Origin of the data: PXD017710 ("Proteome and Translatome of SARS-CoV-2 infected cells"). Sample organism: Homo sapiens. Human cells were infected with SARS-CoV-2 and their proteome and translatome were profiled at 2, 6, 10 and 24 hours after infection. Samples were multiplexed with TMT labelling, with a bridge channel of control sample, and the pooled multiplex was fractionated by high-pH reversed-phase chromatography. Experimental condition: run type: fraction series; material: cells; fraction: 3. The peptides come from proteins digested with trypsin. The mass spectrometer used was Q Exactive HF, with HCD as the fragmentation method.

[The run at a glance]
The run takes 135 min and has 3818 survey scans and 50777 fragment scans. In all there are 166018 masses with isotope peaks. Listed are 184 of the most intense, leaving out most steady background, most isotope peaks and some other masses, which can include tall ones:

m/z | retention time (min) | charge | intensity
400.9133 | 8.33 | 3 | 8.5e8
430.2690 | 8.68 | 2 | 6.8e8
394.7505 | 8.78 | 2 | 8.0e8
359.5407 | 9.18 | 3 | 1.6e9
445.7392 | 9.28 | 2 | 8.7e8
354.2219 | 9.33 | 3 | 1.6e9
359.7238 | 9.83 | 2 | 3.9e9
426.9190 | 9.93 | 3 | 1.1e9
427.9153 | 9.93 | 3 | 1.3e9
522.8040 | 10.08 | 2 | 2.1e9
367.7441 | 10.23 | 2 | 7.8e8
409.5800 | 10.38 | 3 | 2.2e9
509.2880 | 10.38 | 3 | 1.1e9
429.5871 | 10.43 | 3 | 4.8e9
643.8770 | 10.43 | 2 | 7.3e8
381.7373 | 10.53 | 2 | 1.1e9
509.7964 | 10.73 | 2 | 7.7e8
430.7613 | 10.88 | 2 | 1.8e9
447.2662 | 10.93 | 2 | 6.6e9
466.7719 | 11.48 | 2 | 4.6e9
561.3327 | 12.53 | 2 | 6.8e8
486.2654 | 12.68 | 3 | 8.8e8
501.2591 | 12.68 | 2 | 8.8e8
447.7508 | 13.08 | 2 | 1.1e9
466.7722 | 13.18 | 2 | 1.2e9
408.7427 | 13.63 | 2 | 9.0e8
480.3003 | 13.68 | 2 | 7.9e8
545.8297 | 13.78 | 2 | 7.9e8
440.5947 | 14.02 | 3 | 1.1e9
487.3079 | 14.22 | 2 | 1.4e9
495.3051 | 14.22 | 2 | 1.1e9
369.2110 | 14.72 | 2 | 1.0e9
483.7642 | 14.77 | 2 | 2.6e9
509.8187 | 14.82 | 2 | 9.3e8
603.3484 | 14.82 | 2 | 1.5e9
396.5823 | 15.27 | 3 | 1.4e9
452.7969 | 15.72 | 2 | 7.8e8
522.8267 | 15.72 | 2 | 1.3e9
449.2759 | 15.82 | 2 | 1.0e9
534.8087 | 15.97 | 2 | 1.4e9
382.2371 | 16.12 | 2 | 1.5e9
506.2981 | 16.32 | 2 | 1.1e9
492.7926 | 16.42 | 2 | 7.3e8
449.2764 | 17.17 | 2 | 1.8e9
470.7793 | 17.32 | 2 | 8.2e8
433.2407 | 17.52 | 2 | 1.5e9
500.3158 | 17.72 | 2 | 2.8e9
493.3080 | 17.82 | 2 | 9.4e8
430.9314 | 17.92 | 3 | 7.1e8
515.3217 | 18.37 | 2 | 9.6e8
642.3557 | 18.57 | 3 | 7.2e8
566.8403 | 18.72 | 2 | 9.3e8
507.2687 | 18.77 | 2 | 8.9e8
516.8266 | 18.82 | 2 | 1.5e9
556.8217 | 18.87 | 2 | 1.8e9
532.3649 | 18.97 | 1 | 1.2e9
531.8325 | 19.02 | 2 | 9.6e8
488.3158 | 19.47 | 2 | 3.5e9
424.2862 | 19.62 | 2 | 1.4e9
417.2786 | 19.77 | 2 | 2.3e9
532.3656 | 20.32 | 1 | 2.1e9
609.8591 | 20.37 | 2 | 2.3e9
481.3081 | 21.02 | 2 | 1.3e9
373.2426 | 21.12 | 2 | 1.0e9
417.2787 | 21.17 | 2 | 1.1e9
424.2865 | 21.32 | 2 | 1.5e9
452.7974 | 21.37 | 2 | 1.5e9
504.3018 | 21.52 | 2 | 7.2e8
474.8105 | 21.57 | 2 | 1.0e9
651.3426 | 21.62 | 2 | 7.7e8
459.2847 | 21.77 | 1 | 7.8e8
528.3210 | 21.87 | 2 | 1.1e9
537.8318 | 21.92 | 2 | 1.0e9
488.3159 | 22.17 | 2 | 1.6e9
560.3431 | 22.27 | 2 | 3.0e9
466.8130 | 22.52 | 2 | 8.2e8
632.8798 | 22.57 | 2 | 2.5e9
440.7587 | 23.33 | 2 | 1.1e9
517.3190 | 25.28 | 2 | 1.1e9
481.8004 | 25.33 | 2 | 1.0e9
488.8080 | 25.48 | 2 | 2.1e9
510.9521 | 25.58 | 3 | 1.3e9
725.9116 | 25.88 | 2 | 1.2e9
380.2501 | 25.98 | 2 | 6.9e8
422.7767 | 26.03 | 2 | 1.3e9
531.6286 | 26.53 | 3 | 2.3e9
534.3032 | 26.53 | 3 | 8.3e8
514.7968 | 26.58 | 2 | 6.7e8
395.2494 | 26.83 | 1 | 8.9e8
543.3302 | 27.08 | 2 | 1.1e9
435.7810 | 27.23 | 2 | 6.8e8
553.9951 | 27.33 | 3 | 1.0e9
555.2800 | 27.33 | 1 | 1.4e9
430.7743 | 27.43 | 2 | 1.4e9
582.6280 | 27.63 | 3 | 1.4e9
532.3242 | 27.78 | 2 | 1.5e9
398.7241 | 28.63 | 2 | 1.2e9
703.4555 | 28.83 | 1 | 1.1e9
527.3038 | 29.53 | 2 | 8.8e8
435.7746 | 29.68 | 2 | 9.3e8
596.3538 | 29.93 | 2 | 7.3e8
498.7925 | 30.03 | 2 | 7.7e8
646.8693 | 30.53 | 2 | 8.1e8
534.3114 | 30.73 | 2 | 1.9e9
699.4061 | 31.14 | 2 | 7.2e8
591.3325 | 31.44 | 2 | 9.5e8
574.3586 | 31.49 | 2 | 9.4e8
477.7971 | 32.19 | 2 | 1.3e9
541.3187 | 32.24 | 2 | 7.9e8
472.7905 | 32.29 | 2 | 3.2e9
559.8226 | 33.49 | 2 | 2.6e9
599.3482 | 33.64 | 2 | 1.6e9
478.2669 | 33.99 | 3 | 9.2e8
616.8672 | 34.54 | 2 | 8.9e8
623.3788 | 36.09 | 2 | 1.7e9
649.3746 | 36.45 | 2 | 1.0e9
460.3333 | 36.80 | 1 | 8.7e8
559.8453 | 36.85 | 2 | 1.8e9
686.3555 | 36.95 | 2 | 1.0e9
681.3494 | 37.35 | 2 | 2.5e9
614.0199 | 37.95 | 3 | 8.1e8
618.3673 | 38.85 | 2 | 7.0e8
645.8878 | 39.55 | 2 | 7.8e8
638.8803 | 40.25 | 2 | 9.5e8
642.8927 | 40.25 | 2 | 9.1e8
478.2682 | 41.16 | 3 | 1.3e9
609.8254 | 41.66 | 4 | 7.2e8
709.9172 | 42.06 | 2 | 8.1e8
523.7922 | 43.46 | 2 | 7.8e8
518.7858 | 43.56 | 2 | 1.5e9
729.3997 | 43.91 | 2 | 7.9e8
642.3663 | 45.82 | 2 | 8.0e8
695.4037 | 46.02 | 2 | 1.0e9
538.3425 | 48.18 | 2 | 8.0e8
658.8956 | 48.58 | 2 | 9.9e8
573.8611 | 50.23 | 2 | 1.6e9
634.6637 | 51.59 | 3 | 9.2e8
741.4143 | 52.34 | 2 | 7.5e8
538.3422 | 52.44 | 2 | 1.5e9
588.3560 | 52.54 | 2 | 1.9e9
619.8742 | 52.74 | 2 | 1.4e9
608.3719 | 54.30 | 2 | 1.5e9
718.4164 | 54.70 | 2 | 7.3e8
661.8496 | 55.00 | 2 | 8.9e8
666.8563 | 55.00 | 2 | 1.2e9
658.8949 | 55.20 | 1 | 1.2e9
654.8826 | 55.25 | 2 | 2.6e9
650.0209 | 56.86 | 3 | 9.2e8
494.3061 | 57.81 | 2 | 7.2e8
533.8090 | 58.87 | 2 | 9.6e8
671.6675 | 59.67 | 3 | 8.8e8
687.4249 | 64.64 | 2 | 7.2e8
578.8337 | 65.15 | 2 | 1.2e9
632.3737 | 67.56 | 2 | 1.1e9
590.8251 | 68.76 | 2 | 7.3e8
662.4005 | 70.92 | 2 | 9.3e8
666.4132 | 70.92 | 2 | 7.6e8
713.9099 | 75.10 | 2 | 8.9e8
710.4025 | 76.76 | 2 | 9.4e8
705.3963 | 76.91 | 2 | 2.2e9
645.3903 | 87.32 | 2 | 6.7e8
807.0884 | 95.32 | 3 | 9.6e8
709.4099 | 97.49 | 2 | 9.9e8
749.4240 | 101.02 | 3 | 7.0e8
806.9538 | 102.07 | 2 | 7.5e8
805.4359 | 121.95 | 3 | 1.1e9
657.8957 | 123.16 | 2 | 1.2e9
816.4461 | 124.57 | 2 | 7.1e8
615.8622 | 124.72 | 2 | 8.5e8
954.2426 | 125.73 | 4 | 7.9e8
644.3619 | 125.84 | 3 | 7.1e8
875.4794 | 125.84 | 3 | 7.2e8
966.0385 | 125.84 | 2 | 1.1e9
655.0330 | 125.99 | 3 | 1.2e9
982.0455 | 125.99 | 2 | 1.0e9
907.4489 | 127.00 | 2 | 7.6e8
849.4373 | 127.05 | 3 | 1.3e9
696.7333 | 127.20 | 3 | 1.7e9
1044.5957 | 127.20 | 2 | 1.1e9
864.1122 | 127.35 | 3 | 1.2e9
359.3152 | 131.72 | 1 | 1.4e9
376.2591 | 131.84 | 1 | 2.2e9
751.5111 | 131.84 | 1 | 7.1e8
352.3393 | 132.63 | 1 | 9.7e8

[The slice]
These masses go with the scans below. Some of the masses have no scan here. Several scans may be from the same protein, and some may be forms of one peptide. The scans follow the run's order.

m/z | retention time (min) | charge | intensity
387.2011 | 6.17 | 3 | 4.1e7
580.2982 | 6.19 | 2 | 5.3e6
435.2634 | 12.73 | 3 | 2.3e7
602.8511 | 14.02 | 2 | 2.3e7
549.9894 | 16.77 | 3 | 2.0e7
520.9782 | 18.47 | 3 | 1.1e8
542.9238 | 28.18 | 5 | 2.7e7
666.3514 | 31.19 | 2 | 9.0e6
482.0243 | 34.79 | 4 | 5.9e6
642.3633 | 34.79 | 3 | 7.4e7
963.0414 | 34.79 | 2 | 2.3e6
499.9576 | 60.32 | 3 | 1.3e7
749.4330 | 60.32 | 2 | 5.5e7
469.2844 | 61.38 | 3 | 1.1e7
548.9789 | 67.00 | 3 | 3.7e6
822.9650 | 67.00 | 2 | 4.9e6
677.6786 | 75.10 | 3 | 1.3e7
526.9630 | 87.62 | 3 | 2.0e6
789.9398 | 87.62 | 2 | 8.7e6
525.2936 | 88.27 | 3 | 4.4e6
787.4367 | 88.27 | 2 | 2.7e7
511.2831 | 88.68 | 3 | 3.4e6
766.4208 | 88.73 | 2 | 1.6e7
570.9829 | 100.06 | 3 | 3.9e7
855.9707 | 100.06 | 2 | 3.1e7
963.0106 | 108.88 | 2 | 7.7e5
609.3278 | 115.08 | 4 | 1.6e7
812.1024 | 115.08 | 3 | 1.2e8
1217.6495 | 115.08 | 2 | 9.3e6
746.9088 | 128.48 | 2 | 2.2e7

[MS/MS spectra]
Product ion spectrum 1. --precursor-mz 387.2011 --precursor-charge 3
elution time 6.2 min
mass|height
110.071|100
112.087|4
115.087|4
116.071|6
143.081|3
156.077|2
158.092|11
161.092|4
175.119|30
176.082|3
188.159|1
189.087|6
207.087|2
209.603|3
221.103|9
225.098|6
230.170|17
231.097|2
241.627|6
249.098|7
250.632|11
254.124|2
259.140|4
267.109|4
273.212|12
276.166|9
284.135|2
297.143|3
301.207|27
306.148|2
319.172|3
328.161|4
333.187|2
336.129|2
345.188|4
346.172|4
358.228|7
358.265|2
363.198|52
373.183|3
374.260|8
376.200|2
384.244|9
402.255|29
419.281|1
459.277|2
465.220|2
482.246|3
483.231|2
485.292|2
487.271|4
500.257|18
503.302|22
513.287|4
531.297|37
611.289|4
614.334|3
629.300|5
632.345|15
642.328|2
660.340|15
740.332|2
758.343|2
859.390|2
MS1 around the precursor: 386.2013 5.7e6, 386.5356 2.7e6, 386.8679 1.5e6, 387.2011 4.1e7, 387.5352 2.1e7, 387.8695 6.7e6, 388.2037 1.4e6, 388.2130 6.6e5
Proposed peptides:
* (tmt)-ATEEHSTR, probability 0.99
Protein: Bcl-2-associated transcription factor 1 (BCLAF1, Q9NYF8)
Fragment annotation:
175.119	y1 +R
276.166	y2 +T
363.198	y3 +S
500.257	y4 +H
250.632	y4 2+
629.300	y5 +E
758.343	y6 +E
859.390	y7 +T
301.207	b1 +(tmt)-A
402.255	b2 +T
531.297	b3 +E
660.340	b4 +E
158.092	y1-NH3
259.140	y2-NH3
345.188	y3-H2O
346.172	y3-NH3
482.246	y4-H2O
483.231	y4-NH3
241.627	y4-H2O 2+
611.289	y5-H2O
306.148	y5-H2O 2+
740.332	y6-H2O
384.244	b2-H2O
513.287	b3-H2O
642.328	b4-H2O
273.212	a1
374.260	a2
503.302	a3
632.345	a4
161.092	ST-CO internal
189.087	ST internal
207.087	HS-H2O internal
225.098	HS internal
231.097	TE internal
249.098	EH-H2O internal
267.109	EH internal
110.071	imm(H)
112.087	imm(R-NH3)
230.170	cleaved tag

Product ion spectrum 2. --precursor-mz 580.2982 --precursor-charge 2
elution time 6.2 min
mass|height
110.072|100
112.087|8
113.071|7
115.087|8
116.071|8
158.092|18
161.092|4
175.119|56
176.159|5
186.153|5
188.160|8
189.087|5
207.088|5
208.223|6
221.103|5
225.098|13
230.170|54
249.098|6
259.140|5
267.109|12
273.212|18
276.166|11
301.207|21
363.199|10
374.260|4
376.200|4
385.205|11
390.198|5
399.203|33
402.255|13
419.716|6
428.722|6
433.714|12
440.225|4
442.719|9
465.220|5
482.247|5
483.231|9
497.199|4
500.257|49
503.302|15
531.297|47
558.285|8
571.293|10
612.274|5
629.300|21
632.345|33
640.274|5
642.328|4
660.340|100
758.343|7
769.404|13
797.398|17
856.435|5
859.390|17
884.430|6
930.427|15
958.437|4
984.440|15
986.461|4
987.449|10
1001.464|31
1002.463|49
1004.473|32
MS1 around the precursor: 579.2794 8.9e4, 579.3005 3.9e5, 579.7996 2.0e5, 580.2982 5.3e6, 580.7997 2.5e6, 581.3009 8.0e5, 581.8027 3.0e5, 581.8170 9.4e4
The same neutral mass as scan 1, in a different charge state and at about the same time. The peaks in common include scan 1's b4, y1, y2, y3, y4, y5, y6 and y7.
Proposed peptides:
* (tmt)-ATEEHSTR, probability 0.99
Protein: Bcl-2-associated transcription factor 1 (BCLAF1, Q9NYF8)
Fragment annotation:
175.119	y1 +R
276.166	y2 +T
363.199	y3 +S
500.257	y4 +H
629.300	y5 +E
758.343	y6 +E
859.390	y7 +T
301.207	b1 +(tmt)-A
402.255	b2 +T
531.297	b3 +E
660.340	b4 +E
797.398	b5 +H
399.203	b5 2+
884.430	b6 +S
442.719	b6 2+
158.092	y1-NH3
259.140	y2-NH3
482.247	y4-H2O
483.231	y4-NH3
612.274	y5-NH3
642.328	b4-H2O
390.198	b5-H2O 2+
433.714	b6-H2O 2+
273.212	a1
374.260	a2
503.302	a3
632.345	a4
769.404	a5
856.435	a6
571.293	p-H2O 2+
161.092	ST-CO internal
189.087	ST internal
207.088	HS-H2O internal
225.098	HS internal
249.098	EH-H2O internal
267.109	EH internal
497.199	TEEH internal
110.072	imm(H)
112.087	imm(R-NH3)
230.170	cleaved tag

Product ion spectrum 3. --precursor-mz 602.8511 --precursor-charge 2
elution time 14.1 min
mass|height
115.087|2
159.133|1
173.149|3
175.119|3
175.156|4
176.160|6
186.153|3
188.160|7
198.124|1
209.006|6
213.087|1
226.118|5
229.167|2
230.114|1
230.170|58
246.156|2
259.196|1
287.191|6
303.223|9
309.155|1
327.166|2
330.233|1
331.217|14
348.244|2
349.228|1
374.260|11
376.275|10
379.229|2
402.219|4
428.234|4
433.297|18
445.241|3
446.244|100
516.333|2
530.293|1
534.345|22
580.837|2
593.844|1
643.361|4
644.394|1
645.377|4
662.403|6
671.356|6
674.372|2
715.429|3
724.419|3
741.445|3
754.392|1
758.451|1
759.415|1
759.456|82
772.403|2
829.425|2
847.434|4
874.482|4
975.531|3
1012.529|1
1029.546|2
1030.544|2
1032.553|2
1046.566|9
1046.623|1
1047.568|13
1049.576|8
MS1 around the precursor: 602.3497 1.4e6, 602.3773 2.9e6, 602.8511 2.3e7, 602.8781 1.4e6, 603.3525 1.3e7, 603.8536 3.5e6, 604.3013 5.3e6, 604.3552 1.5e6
Proposed peptides:
* (tmt)-TDPQTGK(tmt), probability 0.99
Protein: Glycerol-3-phosphate dehydrogenase, mitochondrial (GPD2, P43304)
Fragment annotation:
376.275	y1 +K(tmt)
433.297	y2 +G
534.345	y3 +T
662.403	y4 +Q
759.456	y5 +P
874.482	y6 +D
331.217	b1 +(tmt)-T
446.244	b2 +D
671.356	b4 +PQ
772.403	b5 +T
829.425	b6 +G
516.333	y3-H2O
644.394	y4-H2O
645.377	y4-NH3
741.445	y5-H2O
428.234	b2-H2O
754.392	b5-H2O
303.223	a1
643.361	a4
593.844	p-H2O 2+
198.124	PQ-CO internal
213.087	DP internal
226.118	PQ internal
230.114	QT internal
309.155	PQT-H2O internal
327.166	PQT internal
230.170	cleaved tag

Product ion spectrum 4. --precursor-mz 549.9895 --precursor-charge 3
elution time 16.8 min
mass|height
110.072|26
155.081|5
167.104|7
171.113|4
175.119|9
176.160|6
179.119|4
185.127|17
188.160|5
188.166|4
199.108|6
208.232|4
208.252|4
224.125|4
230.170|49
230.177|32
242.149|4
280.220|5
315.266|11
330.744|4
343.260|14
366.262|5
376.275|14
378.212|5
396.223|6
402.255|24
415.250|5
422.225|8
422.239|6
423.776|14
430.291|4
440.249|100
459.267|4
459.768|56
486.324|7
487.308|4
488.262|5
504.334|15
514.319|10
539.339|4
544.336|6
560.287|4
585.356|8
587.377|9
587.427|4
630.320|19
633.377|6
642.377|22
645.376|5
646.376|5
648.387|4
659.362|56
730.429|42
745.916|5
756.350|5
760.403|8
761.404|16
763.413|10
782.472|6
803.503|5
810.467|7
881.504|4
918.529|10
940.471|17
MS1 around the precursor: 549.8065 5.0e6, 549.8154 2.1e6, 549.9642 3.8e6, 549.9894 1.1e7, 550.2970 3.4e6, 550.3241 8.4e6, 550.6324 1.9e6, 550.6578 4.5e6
Proposed peptides:
* (tmt)-K(tmt)TDDPEQK(tmt), probability 0.99
Protein: Aspartyl/asparaginyl beta-hydroxylase (ASPH, Q12797)
Fragment annotation:
376.275	y1 +K(tmt)
504.334	y2 +Q
633.377	y3 +E
730.429	y4 +P
587.427	b1 +(tmt)-K(tmt)
803.503	b3 +TD
402.255	b3 2+
918.529	b4 +D
459.768	b4 2+
486.324	y2-H2O
487.308	y2-NH3
230.170	cleaved tag

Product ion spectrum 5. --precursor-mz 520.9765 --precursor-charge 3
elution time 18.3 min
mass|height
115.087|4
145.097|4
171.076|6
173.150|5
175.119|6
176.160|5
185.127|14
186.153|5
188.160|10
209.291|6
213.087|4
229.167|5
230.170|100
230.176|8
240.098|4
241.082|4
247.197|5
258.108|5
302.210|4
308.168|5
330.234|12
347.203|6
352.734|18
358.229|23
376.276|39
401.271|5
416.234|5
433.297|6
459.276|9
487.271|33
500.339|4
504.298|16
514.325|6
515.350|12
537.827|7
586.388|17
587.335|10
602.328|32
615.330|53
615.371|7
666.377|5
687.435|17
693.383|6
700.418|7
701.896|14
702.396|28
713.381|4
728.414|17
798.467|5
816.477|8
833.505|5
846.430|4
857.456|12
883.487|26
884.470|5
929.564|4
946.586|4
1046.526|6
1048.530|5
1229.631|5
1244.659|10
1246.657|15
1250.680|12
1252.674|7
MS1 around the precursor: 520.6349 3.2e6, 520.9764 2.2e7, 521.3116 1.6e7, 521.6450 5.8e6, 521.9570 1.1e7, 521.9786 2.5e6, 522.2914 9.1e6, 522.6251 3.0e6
Proposed peptides:
* (tmt)-QEQLETARK(tmt), probability 0.99
Protein: Glycerol-3-phosphate dehydrogenase, mitochondrial (GPD2, P43304)
Fragment annotation:
376.276	y1 +K(tmt)
302.210	y3 2+ +AR
352.734	y4 2+ +T
833.505	y5 +E
946.586	y6 +L
537.827	y7 2+ +Q
358.229	b1 +(tmt)-Q
487.271	b2 +E
615.330	b3 +Q
728.414	b4 +L
857.456	b5 +E
515.350	y2-NH3
586.388	y3-NH3
687.435	y4-NH3
816.477	y5-NH3
929.564	y6-NH3
330.234	a1
459.276	a2
587.335	a3
700.418	a4
240.098	EQ-H2O internal
258.108	EQ internal
230.170	cleaved tag

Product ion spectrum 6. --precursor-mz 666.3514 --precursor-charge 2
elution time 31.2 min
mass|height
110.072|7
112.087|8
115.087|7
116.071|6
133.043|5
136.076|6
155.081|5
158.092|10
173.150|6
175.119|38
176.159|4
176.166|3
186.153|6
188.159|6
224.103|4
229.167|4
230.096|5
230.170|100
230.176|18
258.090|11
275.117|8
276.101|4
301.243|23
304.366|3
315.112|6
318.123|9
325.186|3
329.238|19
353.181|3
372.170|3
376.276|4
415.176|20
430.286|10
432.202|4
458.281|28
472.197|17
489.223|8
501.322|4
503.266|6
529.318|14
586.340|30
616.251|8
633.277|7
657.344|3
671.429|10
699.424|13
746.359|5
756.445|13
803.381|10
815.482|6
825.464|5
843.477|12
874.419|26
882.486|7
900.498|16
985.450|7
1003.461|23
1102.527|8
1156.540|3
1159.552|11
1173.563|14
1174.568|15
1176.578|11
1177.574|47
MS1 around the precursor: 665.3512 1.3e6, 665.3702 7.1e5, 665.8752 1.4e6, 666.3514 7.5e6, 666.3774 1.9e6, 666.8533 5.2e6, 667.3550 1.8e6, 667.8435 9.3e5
Proposed peptides:
* (tmt)-VEAGLGSGPC(cam)R, probability 0.99
Protein: MMS19 nucleotide excision repair protein homolog (MMS19, Q96T76)
Fragment annotation:
175.119	y1 +R
432.202	y3 +PC(cam)
489.223	y4 +G
633.277	y6 +GS
746.359	y7 +L
803.381	y8 +G
874.419	y9 +A
1003.461	y10 +E
329.238	b1 +(tmt)-V
458.281	b2 +E
529.318	b3 +A
586.340	b4 +G
699.424	b5 +L
756.445	b6 +G
843.477	b7 +S
900.498	b8 +G
158.092	y1-NH3
318.123	y2-NH3
415.176	y3-NH3
472.197	y4-NH3
616.251	y6-NH3
985.450	y10-H2O
825.464	b7-H2O
882.486	b8-H2O
301.243	a1
430.286	a2
501.322	a3
671.429	a5
815.482	a7
657.344	p-H2O 2+
155.081	GP internal
230.096	PC(cam)-CO internal
258.090	PC(cam) internal
315.112	GPC(cam) internal
112.087	imm(R-NH3)
133.043	imm(C(cam))
230.170	cleaved tag

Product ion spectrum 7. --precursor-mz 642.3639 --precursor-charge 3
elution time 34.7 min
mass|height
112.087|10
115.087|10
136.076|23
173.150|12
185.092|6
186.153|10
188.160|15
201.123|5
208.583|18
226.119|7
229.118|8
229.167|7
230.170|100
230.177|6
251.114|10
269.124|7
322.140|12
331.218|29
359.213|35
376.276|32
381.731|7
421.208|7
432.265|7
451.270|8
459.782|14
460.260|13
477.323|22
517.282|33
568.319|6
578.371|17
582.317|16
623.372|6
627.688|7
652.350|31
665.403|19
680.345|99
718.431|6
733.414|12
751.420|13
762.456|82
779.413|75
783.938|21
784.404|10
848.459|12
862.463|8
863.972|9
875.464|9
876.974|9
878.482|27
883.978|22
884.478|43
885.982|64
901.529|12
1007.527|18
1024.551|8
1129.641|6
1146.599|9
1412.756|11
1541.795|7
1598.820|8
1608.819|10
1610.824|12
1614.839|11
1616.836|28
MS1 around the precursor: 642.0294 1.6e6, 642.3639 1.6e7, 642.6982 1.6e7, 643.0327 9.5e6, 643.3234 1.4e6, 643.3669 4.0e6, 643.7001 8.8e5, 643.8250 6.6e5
Proposed peptides:
* (tmt)-ETGYVVERPSTTK(tmt), probability 0.99
Protein: Bcl-2-associated transcription factor 1 (BCLAF1, Q9NYF8)
Fragment annotation:
376.276	y1 +K(tmt)
477.323	y2 +T
578.371	y3 +T
665.403	y4 +S
762.456	y5 +P
381.731	y5 2+
459.782	y6 2+ +R
623.372	y9 2+ +VVE
733.414	y11 2+ +GY
783.938	y12 2+ +T
359.213	b1 +(tmt)-E
460.260	b2 +T
517.282	b3 +G
680.345	b4 +Y
779.413	b5 +V
878.482	b6 +V
1007.527	b7 +E
582.317	b8 2+ +R
901.529	y6-NH3
451.270	y6-NH3 2+
1129.641	y8-NH3
1146.599	b8-NH3
331.218	a1
432.265	a2
652.350	a4
751.420	a5
185.092	PS internal
201.123	VE-CO internal
229.118	VE internal
322.140	TGY internal
421.208	TGYV internal
112.087	imm(R-NH3)
136.076	imm(Y)
230.170	cleaved tag

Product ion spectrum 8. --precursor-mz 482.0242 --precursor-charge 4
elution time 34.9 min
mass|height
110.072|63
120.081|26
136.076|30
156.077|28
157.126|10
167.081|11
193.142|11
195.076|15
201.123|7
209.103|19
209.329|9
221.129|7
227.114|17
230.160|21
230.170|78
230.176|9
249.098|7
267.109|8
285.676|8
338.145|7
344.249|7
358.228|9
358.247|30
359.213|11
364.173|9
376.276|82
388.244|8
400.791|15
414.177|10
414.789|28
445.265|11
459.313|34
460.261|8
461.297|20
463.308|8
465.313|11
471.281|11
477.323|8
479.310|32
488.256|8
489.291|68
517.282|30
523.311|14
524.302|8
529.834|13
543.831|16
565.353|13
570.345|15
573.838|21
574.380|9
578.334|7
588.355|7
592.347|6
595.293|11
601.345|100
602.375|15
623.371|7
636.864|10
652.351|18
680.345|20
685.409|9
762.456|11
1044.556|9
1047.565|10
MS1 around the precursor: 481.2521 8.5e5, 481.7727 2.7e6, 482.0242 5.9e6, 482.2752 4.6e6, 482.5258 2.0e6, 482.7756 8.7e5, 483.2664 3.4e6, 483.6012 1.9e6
The same neutral mass as scan 7, at another charge and at about the same time. Shared peaks include that scan's b1, b2, b3, b4, y1, y2, y5 and y9 2+.
Proposed peptides:
* (tmt)-ETGYVVERPSTTK(tmt), probability 0.99
Protein: Bcl-2-associated transcription factor 1 (BCLAF1, Q9NYF8)
Fragment annotation:
376.276	y1 +K(tmt)
477.323	y2 +T
762.456	y5 +PST
524.302	y7 2+ +ER
573.838	y8 2+ +V
623.371	y9 2+ +V
359.213	b1 +(tmt)-E
460.261	b2 +T
517.282	b3 +G
680.345	b4 +Y
459.313	y2-H2O
230.160	y2-H2O 2+
489.291	a3
652.351	a4
136.076	imm(Y)
230.170	cleaved tag

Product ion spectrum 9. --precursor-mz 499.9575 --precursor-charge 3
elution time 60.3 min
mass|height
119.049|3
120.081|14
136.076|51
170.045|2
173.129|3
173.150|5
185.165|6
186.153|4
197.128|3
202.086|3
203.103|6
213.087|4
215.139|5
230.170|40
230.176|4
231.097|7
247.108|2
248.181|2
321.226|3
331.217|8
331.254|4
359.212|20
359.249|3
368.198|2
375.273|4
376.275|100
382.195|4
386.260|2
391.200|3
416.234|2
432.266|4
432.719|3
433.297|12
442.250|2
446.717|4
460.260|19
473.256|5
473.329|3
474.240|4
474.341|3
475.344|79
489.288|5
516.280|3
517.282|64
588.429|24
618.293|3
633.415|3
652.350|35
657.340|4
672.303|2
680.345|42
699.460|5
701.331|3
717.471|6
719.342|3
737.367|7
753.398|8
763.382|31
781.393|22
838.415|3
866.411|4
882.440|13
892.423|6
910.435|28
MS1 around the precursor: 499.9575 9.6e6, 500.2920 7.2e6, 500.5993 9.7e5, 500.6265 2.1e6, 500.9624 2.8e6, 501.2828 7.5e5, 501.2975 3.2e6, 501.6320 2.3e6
Proposed peptides:
* (tmt)-ETGYTELVK(tmt), probability 0.99
Protein: Aspartyl/asparaginyl beta-hydroxylase (ASPH, Q12797)
Fragment annotation:
376.275	y1 +K(tmt)
475.344	y2 +V
588.429	y3 +L
717.471	y4 +E
359.212	b1 +(tmt)-E
460.260	b2 +T
517.282	b3 +G
680.345	b4 +Y
781.393	b5 +T
910.435	b6 +E
359.249	y1-NH3
699.460	y4-H2O
442.250	b2-H2O
763.382	b5-H2O
892.423	b6-H2O
331.217	a1
432.266	a2
489.288	a3
652.350	a4
753.398	a5
882.440	a6
203.103	TE-CO internal
213.087	TE-H2O internal
231.097	TE internal
136.076	imm(Y)
230.170	cleaved tag

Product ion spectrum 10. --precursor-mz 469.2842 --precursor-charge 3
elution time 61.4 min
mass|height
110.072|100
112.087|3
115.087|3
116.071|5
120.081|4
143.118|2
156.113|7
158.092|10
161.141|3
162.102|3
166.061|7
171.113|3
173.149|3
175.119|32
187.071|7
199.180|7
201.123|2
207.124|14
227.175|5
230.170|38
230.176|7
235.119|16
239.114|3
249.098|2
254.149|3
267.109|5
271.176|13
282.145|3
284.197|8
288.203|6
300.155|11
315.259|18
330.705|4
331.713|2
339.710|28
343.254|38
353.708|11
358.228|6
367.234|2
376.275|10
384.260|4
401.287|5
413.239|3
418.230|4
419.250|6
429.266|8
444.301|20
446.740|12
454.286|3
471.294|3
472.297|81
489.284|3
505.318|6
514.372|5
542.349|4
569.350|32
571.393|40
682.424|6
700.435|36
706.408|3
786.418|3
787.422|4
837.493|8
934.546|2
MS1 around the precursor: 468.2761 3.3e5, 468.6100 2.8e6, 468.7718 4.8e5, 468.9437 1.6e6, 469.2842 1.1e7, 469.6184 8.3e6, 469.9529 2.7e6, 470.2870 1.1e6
Proposed peptides:
* (tmt)-LEPHEGLLLR, probability 0.99
Protein: Amino acid transporter heavy chain SLC3A2 (SLC3A2, P08195)
Fragment annotation:
175.119	y1 +R
288.203	y2 +L
401.287	y3 +L
514.372	y4 +L
571.393	y5 +G
700.435	y6 +E
837.493	y7 +H
419.250	y7 2+
934.546	y8 +P
343.254	b1 +(tmt)-L
472.297	b2 +E
569.350	b3 +P
706.408	b4 +H
353.708	b4 2+
418.230	b5 2+ +E
446.740	b6 2+ +G
158.092	y1-NH3
271.176	y2-NH3
384.260	y3-NH3
682.424	y6-H2O
454.286	b2-H2O
315.259	a1
444.301	a2
143.118	GL-CO internal
171.113	GL internal
187.071	EG internal
199.180	LL-CO internal
207.124	PH-CO internal
227.175	LL internal
235.119	PH internal
239.114	HE-CO internal
249.098	HE-H2O internal
267.109	HE internal
282.145	EGL-H2O internal
284.197	GLL internal
300.155	EGL internal
413.239	EGLL internal
110.072	imm(H)
112.087	imm(R-NH3)
230.170	cleaved tag

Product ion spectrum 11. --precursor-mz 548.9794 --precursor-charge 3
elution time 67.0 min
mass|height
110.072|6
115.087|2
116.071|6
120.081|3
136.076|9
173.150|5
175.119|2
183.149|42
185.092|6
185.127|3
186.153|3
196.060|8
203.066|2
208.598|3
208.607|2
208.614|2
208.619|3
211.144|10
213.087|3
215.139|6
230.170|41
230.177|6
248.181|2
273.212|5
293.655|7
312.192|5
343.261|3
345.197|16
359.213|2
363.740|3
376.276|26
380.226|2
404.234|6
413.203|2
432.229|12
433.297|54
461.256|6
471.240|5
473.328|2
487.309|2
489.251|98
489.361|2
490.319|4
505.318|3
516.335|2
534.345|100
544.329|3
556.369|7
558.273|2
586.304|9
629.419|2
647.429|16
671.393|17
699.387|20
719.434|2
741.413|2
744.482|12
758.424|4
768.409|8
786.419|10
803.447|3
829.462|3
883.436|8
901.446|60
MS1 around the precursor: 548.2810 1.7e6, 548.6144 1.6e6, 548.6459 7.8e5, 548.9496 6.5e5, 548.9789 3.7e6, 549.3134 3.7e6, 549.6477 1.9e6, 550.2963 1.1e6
Proposed peptides:
* (tmt)-DSGPLSDPITGK(tmt), probability 0.99
Protein: ATP-dependent RNA helicase DHX30 (DHX30, Q7L2E3)
Fragment annotation:
376.276	y1 +K(tmt)
433.297	y2 +G
534.345	y3 +T
647.429	y4 +I
744.482	y5 +P
345.197	b1 +(tmt)-D
432.229	b2 +S
489.251	b3 +G
586.304	b4 +P
699.387	b5 +L
786.419	b6 +S
901.446	b7 +D
516.335	y3-H2O
629.419	y4-H2O
363.740	y5-H2O 2+
471.240	b3-H2O
768.409	b6-H2O
883.436	b7-H2O
404.234	a2
461.256	a3
671.393	a5
758.424	a6
183.149	PL-CO internal
185.092	DP-CO internal
203.066	SD internal
211.144	PL internal
213.087	DP internal
215.139	IT internal
312.192	PIT internal
413.203	PLSD internal
230.170	cleaved tag

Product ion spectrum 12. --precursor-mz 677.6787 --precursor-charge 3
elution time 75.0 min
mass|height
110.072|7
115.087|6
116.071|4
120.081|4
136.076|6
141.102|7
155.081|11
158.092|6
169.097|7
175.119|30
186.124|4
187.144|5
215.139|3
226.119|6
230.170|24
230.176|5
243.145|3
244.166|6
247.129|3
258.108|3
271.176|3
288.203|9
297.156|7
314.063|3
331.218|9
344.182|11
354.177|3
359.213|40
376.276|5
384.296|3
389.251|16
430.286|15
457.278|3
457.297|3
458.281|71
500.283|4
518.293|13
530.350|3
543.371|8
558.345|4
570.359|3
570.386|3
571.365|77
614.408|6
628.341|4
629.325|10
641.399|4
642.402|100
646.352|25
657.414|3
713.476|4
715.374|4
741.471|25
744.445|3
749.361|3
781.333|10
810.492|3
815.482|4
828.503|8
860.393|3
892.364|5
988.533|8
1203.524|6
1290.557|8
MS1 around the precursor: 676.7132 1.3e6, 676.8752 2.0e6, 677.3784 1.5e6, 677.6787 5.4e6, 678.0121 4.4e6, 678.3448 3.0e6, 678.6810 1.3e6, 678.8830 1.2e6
Proposed peptides: not identified

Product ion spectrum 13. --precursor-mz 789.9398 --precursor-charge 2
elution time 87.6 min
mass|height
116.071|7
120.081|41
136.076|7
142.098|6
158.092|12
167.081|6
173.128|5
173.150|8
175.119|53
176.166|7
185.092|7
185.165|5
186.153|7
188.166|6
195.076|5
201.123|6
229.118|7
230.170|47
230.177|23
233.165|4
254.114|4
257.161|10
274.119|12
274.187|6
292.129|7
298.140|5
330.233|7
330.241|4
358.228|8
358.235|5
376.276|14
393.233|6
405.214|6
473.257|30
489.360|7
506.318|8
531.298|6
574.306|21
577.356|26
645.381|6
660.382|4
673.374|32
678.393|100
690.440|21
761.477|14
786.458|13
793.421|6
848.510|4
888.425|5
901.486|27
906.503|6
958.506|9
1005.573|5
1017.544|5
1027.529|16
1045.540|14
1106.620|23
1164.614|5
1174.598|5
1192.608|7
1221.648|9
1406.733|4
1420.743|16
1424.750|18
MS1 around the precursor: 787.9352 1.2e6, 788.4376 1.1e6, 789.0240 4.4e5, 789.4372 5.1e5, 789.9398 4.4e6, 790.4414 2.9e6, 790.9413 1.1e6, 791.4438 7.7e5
Proposed peptides:
* (tmt)-QDTVIDGSFIVR, probability 0.99
Protein: Inter-alpha-trypsin inhibitor heavy chain H4 (ITIH4, Q3T052, Bos taurus), a common contaminant
Fragment annotation:
175.119	y1 +R
274.187	y2 +V
678.393	y6
793.421	y7 +D
906.503	y8 +I
1005.573	y9 +V
1106.620	y10 +T
1221.648	y11 +D
358.228	b1 +(tmt)-Q
473.257	b2 +D
574.306	b3 +T
673.374	b4 +V
786.458	b5 +I
901.486	b6 +D
958.506	b7 +G
1045.540	b8 +S
1192.608	b9 +F
158.092	y1-NH3
257.161	y2-NH3
660.382	y6-H2O
1027.529	b8-H2O
1174.598	b9-H2O
330.233	a1
645.381	a4
1017.544	a8
1164.614	a9
173.128	TV-CO internal
201.123	TV internal
229.118	ID internal
274.119	GSF-H2O internal
292.129	GSF internal
405.214	GSFI internal
120.081	imm(F)
230.170	cleaved tag

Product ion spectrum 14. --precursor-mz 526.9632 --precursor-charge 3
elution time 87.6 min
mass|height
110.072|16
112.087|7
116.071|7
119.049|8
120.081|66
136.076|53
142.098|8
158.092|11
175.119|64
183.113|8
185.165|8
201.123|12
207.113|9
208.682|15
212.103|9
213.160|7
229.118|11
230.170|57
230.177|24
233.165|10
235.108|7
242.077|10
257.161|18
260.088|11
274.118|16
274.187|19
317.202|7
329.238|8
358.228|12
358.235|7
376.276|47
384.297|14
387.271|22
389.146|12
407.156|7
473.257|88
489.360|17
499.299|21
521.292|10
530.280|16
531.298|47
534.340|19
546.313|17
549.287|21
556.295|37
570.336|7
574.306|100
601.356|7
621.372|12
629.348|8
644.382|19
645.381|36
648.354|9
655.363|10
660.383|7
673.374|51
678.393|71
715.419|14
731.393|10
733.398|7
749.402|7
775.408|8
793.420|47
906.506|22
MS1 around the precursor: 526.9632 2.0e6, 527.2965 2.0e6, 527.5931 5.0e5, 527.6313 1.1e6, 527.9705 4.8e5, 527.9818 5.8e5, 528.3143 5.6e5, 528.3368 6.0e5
The same neutral mass as scan 13, in a different charge state and at about the same time. Recurring here: scan 13's b2, b3, b4, y1, y2, y6, y7 and y8.
Proposed peptides:
* (tmt)-QDTVIDGSFIVR, probability 0.99
Protein: Inter-alpha-trypsin inhibitor heavy chain H4 (ITIH4, Q3T052, Bos taurus), a common contaminant
Fragment annotation:
175.119	y1 +R
274.187	y2 +V
387.271	y3 +I
534.340	y4 +F
621.372	y5 +S
678.393	y6 +G
793.420	y7 +D
906.506	y8 +I
358.228	b1 +(tmt)-Q
473.257	b2 +D
574.306	b3 +T
673.374	b4 +V
158.092	y1-NH3
257.161	y2-NH3
660.383	y6-H2O
775.408	y7-H2O
556.295	b3-H2O
655.363	b4-H2O
546.313	a3
645.381	a4
183.113	TV-H2O internal
185.165	VI-CO internal
201.123	TV internal
207.113	SF-CO internal
213.160	VI internal
229.118	ID internal
235.108	SF internal
242.077	DGS-H2O internal
260.088	DGS internal
407.156	DGSF internal
112.087	imm(R-NH3)
120.081	imm(F)
230.170	cleaved tag

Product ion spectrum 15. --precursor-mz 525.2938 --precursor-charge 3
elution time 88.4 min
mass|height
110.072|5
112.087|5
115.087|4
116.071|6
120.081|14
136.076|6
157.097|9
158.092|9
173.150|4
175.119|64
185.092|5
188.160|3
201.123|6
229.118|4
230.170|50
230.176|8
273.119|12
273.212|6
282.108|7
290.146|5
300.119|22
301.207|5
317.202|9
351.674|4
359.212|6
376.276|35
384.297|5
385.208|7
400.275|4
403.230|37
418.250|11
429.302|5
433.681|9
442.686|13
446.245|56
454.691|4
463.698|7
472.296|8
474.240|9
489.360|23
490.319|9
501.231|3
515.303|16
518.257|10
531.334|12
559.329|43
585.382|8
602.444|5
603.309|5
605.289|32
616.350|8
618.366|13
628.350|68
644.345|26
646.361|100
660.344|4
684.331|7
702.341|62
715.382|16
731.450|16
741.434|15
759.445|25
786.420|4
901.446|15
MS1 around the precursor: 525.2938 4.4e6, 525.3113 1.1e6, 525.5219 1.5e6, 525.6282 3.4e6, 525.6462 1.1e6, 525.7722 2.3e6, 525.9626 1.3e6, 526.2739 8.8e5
Proposed peptides:
* (tmt)-SEISLLPSDIDR, probability 0.99
Protein: Glycerol-3-phosphate dehydrogenase, mitochondrial (GPD2, P43304)
Fragment annotation:
175.119	y1 +R
290.146	y2 +D
403.230	y3 +I
518.257	y4 +D
605.289	y5 +S
702.341	y6 +P
351.674	y6 2+
317.202	b1 +(tmt)-S
446.245	b2 +E
559.329	b3 +I
646.361	b4 +S
759.445	b5 +L
158.092	y1-NH3
273.119	y2-NH3
501.231	y4-NH3
684.331	y6-H2O
628.350	b4-H2O
741.434	b5-H2O
418.250	a2
531.334	a3
618.366	a4
731.450	a5
157.097	PS-CO internal
185.092	PS internal
201.123	IS internal
229.118	DI internal
282.108	PSD-H2O internal
300.119	PSD internal
112.087	imm(R-NH3)
230.170	cleaved tag
Another precursor seems to contribute: (tmt)-AVDEAADALLK(tmt) (3+, m/z 525.31): y1 376.276, b2 400.275, y2 489.360, b3 515.303, y3 602.444, b4 644.345, b5 715.382, b6 786.420, b7 901.446

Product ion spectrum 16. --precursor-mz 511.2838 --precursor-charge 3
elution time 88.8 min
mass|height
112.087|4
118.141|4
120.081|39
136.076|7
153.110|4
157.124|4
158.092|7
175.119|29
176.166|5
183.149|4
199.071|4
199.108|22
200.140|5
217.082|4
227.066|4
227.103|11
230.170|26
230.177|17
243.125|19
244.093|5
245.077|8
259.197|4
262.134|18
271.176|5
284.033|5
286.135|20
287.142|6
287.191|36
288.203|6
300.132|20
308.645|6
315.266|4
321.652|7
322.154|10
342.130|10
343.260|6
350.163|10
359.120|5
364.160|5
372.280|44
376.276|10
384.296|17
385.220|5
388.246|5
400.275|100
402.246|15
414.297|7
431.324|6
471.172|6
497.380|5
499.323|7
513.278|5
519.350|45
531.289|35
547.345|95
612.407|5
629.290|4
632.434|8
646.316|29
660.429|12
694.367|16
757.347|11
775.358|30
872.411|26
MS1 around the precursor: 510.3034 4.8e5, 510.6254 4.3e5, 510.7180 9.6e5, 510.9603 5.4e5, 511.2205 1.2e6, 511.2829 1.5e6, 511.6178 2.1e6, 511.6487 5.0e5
Proposed peptides:
* (tmt)-GLFLPEDENLR, probability 0.99
Protein: Aspartyl/asparaginyl beta-hydroxylase (ASPH, Q12797)
Fragment annotation:
175.119	y1 +R
288.203	y2 +L
402.246	y3 +N
531.289	y4 +E
646.316	y5 +D
775.358	y6 +E
872.411	y7 +P
287.191	b1 +(tmt)-G
400.275	b2 +L
547.345	b3 +F
660.429	b4 +L
158.092	y1-NH3
271.176	y2-NH3
385.220	y3-NH3
513.278	y4-H2O
629.290	y5-NH3
757.347	y6-H2O
259.197	a1
372.280	a2
519.350	a3
632.434	a4
199.108	PE-CO internal
217.082	ED-CO internal
227.066	ED-H2O internal
227.103	PE internal
244.093	EN internal
245.077	ED internal
342.130	PED internal
359.120	DEN internal
471.172	PEDE internal
112.087	imm(R-NH3)
120.081	imm(F)
230.170	cleaved tag

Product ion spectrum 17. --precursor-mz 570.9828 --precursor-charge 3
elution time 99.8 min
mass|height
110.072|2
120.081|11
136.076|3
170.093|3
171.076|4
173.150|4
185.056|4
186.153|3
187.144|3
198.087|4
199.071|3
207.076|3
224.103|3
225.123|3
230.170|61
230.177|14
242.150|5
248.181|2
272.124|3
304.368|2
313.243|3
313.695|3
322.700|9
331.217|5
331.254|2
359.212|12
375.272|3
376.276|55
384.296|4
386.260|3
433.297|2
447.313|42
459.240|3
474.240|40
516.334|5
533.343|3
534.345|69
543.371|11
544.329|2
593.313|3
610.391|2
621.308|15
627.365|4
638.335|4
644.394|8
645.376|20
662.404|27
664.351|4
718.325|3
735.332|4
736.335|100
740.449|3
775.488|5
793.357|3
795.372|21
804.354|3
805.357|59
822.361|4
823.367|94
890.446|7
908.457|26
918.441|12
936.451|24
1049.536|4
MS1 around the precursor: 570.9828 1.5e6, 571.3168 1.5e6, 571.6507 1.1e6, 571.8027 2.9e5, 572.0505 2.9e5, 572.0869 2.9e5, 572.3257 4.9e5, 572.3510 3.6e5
Proposed peptides:
* (tmt)-EDFDSLLQSAK(tmt), probability 0.99
Protein: Amino acid transporter heavy chain SLC3A2 (SLC3A2, P08195)
Fragment annotation:
376.276	y1 +K(tmt)
447.313	y2 +A
534.345	y3 +S
662.404	y4 +Q
775.488	y5 +L
359.212	b1 +(tmt)-E
474.240	b2 +D
621.308	b3 +F
736.335	b4 +D
823.367	b5 +S
936.451	b6 +L
1049.536	b7 +L
516.334	y3-H2O
644.394	y4-H2O
645.376	y4-NH3
322.700	y4-H2O 2+
718.325	b4-H2O
805.357	b5-H2O
918.441	b6-H2O
331.217	a1
593.313	a3
795.372	a5
908.457	a6
242.150	LQ internal
120.081	imm(F)
230.170	cleaved tag

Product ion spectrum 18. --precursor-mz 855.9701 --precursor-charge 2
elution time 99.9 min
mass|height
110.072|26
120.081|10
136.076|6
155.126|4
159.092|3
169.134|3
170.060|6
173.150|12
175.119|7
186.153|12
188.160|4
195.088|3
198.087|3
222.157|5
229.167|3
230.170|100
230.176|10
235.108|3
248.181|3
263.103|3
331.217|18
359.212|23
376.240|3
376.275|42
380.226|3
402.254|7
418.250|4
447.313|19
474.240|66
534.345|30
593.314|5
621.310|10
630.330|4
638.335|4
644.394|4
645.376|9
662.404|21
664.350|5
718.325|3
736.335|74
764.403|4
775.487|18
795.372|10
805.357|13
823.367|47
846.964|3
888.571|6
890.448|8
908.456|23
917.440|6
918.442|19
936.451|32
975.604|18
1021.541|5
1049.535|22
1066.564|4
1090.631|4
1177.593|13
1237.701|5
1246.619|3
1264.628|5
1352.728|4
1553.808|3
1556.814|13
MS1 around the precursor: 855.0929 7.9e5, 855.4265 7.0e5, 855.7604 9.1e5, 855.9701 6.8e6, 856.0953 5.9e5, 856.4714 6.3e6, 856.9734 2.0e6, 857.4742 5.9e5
The same neutral mass as scan 17, at another charge and at about the same time. Recurring here: that scan's b5, b6, b7, y1, y2, y3, y4 and y5.
Proposed peptides:
* (tmt)-EDFDSLLQSAK(tmt), probability 0.99
Protein: Amino acid transporter heavy chain SLC3A2 (SLC3A2, P08195)
Fragment annotation:
376.275	y1 +K(tmt)
447.313	y2 +A
534.345	y3 +S
662.404	y4 +Q
775.487	y5 +L
888.571	y6 +L
975.604	y7 +S
1090.631	y8 +D
1237.701	y9 +F
1352.728	y10 +D
359.212	b1 +(tmt)-E
474.240	b2 +D
621.310	b3 +F
736.335	b4 +D
823.367	b5 +S
936.451	b6 +L
1049.535	b7 +L
1177.593	b8 +Q
1264.628	b9 +S
644.394	y4-H2O
645.376	y4-NH3
718.325	b4-H2O
805.357	b5-H2O
918.442	b6-H2O
1246.619	b9-H2O
331.217	a1
593.314	a3
795.372	a5
908.456	a6
1021.541	a7
846.964	p-H2O 2+
235.108	DF-CO internal
263.103	DF internal
120.081	imm(F)
230.170	cleaved tag

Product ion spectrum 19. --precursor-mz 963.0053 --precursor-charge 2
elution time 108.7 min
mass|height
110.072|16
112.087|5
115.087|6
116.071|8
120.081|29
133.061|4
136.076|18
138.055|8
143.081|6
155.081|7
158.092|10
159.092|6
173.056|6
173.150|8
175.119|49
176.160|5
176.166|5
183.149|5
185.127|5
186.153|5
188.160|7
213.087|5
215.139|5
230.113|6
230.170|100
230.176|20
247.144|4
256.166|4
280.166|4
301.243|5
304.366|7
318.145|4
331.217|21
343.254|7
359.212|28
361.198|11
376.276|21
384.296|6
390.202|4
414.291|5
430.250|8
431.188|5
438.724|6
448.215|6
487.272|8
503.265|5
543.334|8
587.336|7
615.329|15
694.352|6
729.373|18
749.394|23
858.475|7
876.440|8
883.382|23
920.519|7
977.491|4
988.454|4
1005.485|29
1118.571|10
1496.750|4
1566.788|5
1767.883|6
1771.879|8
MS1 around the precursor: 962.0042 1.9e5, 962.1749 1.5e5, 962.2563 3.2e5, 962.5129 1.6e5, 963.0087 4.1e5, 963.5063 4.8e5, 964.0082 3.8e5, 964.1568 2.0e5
Proposed peptides:
* (tmt)-EAGQNFEIIFVSADR, probability 0.99
Protein: Nucleoredoxin (NXN, Q6DKJ4)
Fragment annotation:
175.119	y1 +R
448.215	y4 +SAD
694.352	y6 +FV
920.519	y8 +II
1566.788	y14
359.212	b1 +(tmt)-E
430.250	b2 +A
487.272	b3 +G
615.329	b4 +Q
729.373	b5 +N
876.440	b6 +F
1005.485	b7 +E
1118.571	b8 +I
158.092	y1-NH3
431.188	y4-NH3
988.454	b7-NH3
331.217	a1
587.336	a4
977.491	a7
390.202	FEI internal
112.087	imm(R-NH3)
120.081	imm(F)
230.170	cleaved tag

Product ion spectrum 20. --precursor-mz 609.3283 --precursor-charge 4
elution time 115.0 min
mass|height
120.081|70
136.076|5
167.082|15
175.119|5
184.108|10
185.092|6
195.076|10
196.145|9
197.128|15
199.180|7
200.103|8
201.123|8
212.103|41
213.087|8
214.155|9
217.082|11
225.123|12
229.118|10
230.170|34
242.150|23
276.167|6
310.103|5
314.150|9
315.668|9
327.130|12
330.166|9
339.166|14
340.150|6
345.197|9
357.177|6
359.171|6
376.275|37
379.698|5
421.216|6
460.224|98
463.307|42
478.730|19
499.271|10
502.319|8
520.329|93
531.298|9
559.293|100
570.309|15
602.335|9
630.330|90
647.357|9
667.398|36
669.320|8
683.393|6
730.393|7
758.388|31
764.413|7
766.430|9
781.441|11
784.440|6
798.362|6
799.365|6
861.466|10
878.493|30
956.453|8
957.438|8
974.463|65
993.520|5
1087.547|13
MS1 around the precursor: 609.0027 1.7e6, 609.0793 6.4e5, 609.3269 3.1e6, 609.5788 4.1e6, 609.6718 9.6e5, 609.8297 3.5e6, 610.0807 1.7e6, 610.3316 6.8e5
Proposed peptides:
* (tmt)-DDVAQTDLLQIDPNFGSK(tmt), probability 0.99
Protein: Amino acid transporter heavy chain SLC3A2 (SLC3A2, P08195)
Fragment annotation:
376.275	y1 +K(tmt)
463.307	y2 +S
520.329	y3 +G
667.398	y4 +F
781.441	y5 +N
878.493	y6 +P
993.520	y7 +D
345.197	b1 +(tmt)-D
460.224	b2 +D
559.293	b3 +V
630.330	b4 +A
758.388	b5 +Q
974.463	b7 +TD
1087.547	b8 +L
502.319	y3-H2O
764.413	y5-NH3
861.466	y6-NH3
956.453	b7-H2O
957.438	b7-NH3
531.298	a3
602.335	a4
730.393	a5
184.108	PN-CO internal
185.092	DP-CO internal
200.103	AQ internal
201.123	DL-CO internal
212.103	PN internal
213.087	DP internal
214.155	LQ-CO internal
217.082	TD internal
229.118	DL internal
242.150	LQ internal
327.130	DPN internal
330.166	TDL internal
357.177	QID internal
359.171	PNF internal
120.081	imm(F)
230.170	cleaved tag

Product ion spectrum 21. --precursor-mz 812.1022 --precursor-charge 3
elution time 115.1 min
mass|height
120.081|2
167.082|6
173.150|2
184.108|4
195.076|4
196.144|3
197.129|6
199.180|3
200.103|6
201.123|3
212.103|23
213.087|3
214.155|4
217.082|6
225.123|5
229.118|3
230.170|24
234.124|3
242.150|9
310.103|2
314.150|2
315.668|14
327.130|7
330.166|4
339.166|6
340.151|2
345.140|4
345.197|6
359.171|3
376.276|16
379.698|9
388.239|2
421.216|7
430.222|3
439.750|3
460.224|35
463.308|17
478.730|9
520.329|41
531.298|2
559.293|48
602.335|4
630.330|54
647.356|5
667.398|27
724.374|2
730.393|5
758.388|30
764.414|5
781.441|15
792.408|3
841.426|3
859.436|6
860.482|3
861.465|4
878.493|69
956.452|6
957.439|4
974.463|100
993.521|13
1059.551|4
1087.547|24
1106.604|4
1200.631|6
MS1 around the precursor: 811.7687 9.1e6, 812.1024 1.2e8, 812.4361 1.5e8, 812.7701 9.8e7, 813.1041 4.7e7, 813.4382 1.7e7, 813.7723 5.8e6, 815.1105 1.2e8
Same neutral mass as scan 20, at another charge and at about the same time. Shared peaks include that scan's b8, y1, y2, y3, y4, y5, y6 and y7.
Proposed peptides:
* (tmt)-DDVAQTDLLQIDPNFGSK(tmt), probability 0.99
Protein: Amino acid transporter heavy chain SLC3A2 (SLC3A2, P08195)
Fragment annotation:
376.276	y1 +K(tmt)
463.308	y2 +S
520.329	y3 +G
667.398	y4 +F
781.441	y5 +N
878.493	y6 +P
439.750	y6 2+
993.521	y7 +D
1106.604	y8 +I
345.197	b1 +(tmt)-D
460.224	b2 +D
559.293	b3 +V
630.330	b4 +A
758.388	b5 +Q
859.436	b6 +T
974.463	b7 +D
1087.547	b8 +L
1200.631	b9 +L
764.414	y5-NH3
860.482	y6-H2O
861.465	y6-NH3
841.426	b6-H2O
956.452	b7-H2O
957.439	b7-NH3
531.298	a3
602.335	a4
730.393	a5
1059.551	a8
184.108	PN-CO internal
200.103	AQ internal
201.123	DL-CO internal
212.103	PN internal
213.087	DP internal
214.155	LQ-CO internal
217.082	TD internal
229.118	DL internal
242.150	LQ internal
327.130	DPN internal
330.166	TDL internal
345.140	QTD internal
359.171	PNF internal
120.081	imm(F)
230.170	cleaved tag

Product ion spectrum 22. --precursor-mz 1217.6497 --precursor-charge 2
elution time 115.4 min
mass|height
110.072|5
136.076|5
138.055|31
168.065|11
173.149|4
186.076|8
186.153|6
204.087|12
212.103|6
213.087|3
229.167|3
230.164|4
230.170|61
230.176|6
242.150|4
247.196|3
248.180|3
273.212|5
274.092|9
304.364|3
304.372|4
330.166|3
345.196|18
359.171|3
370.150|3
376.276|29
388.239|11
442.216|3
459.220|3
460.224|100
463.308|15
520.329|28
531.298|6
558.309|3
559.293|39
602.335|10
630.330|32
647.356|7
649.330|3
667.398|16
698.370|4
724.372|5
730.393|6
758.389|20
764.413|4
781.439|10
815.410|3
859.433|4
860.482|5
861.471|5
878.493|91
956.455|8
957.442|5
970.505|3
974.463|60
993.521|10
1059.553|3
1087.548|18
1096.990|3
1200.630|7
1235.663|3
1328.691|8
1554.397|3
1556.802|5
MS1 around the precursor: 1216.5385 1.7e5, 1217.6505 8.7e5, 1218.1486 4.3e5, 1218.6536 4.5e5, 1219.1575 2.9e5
The same neutral mass as scan 21, in a different charge state and at about the same time. Shared peaks include scan 21's b9, y1, y2, y3, y4, y5, y6 and y7.
Proposed peptides:
* (tmt)-DDVAQTDLLQIDPNFGSK(tmt), probability 0.99
Protein: Amino acid transporter heavy chain SLC3A2 (SLC3A2, P08195)
Fragment annotation:
376.276	y1 +K(tmt)
463.308	y2 +S
520.329	y3 +G
667.398	y4 +F
781.439	y5 +N
878.493	y6 +P
993.521	y7 +D
345.196	b1 +(tmt)-D
460.224	b2 +D
559.293	b3 +V
630.330	b4 +A
758.389	b5 +Q
859.433	b6 +T
974.463	b7 +D
1087.548	b8 +L
1200.630	b9 +L
1328.691	b10 +Q
1556.802	b12 +ID
764.413	y5-NH3
860.482	y6-H2O
861.471	y6-NH3
442.216	b2-H2O
956.455	b7-H2O
957.442	b7-NH3
531.298	a3
602.335	a4
730.393	a5
1059.553	a8
212.103	PN internal
213.087	DP internal
242.150	LQ internal
330.166	TDL internal
359.171	PNF internal
230.170	cleaved tag

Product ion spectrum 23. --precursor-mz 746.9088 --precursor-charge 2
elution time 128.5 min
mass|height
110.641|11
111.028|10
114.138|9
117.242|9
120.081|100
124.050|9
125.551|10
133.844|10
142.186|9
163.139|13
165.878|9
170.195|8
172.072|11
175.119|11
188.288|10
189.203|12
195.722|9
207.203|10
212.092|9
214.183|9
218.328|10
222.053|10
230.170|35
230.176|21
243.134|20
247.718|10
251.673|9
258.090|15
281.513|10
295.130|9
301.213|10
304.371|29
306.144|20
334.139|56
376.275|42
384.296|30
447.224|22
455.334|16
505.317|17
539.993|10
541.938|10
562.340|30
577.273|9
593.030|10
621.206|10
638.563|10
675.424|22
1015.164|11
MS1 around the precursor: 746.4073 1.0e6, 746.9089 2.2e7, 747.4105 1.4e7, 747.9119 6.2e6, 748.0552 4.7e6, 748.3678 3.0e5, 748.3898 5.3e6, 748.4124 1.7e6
Proposed peptides:
* (ac)-SGFLEELLGEK(tmt), probability 0.85
* something else, probability 0.15
Protein: Nucleoredoxin (NXN, Q6DKJ4)
Fragment annotation:
376.275	y1 +K(tmt)
505.317	y2 +E
562.340	y3 +G
675.424	y4 +L
334.139	b3 +(ac)-SGF
447.224	b4 +L
306.144	a3
120.081	imm(F)
230.170	cleaved tag

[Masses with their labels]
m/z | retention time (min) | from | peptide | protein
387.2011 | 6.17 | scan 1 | (tmt)-ATEEHSTR | BCLAF1
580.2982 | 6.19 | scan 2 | (tmt)-ATEEHSTR | BCLAF1
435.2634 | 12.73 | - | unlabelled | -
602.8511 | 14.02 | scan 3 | (tmt)-TDPQTGK(tmt) | GPD2
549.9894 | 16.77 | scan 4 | (tmt)-K(tmt)TDDPEQK(tmt) | ASPH
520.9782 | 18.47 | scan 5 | (tmt)-QEQLETARK(tmt) | GPD2
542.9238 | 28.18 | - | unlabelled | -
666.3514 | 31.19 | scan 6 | (tmt)-VEAGLGSGPC(cam)R | MMS19
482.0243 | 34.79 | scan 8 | (tmt)-ETGYVVERPSTTK(tmt) | BCLAF1
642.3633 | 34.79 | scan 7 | (tmt)-ETGYVVERPSTTK(tmt) | BCLAF1
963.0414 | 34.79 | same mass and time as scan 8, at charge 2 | (tmt)-ETGYVVERPSTTK(tmt) | BCLAF1
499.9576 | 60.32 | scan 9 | (tmt)-ETGYTELVK(tmt) | ASPH
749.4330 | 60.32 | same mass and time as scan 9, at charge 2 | (tmt)-ETGYTELVK(tmt) | ASPH
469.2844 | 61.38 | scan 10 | (tmt)-LEPHEGLLLR | SLC3A2
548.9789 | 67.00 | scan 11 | (tmt)-DSGPLSDPITGK(tmt) | DHX30
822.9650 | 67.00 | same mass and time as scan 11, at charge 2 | (tmt)-DSGPLSDPITGK(tmt) | DHX30
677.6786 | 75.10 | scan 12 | unlabelled | -
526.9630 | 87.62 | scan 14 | (tmt)-QDTVIDGSFIVR | ITIH4 of Bos taurus, a contaminant
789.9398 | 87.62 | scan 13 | (tmt)-QDTVIDGSFIVR | ITIH4 of Bos taurus, a contaminant
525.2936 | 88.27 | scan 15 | (tmt)-SEISLLPSDIDR | GPD2
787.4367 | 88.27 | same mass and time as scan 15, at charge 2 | (tmt)-SEISLLPSDIDR | GPD2
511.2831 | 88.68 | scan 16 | (tmt)-GLFLPEDENLR | ASPH
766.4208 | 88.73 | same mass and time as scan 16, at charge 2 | (tmt)-GLFLPEDENLR | ASPH
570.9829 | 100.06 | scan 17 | (tmt)-EDFDSLLQSAK(tmt) | SLC3A2
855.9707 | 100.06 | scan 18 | (tmt)-EDFDSLLQSAK(tmt) | SLC3A2
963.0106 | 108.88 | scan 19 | (tmt)-EAGQNFEIIFVSADR | NXN
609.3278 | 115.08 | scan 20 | (tmt)-DDVAQTDLLQIDPNFGSK(tmt) | SLC3A2
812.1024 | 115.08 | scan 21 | (tmt)-DDVAQTDLLQIDPNFGSK(tmt) | SLC3A2
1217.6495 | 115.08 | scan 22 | (tmt)-DDVAQTDLLQIDPNFGSK(tmt) | SLC3A2
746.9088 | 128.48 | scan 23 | (ac)-SGFLEELLGEK(tmt) | NXN

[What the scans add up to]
- Scans 1, 2, 7 and 8: 2 peptides of Bcl-2-associated transcription factor 1 (BCLAF1, Q9NYF8). These scans cover residues 463-475 and 638-645 of its 920 residues.
- Scans 3, 5 and 15: 3 peptides of Glycerol-3-phosphate dehydrogenase, mitochondrial (GPD2, P43304). These scans cover residues 256-262, 589-597 and 616-627 of its 727 residues.
- Scans 4, 9 and 16: 3 peptides of Aspartyl/asparaginyl beta-hydroxylase (ASPH, Q12797). These scans cover residues 316-323, 580-588 and 610-620 of its 758 residues.
- Scans 10, 17, 18, 20, 21 and 22: 3 peptides of Amino acid transporter heavy chain SLC3A2 (SLC3A2, P08195). These scans cover residues 270-298 and 616-625 of its 630 residues.
- Scans 19 and 23: 2 peptides of Nucleoredoxin (NXN, Q6DKJ4). These scans cover residues 2-12 and 224-238 of its 435 residues.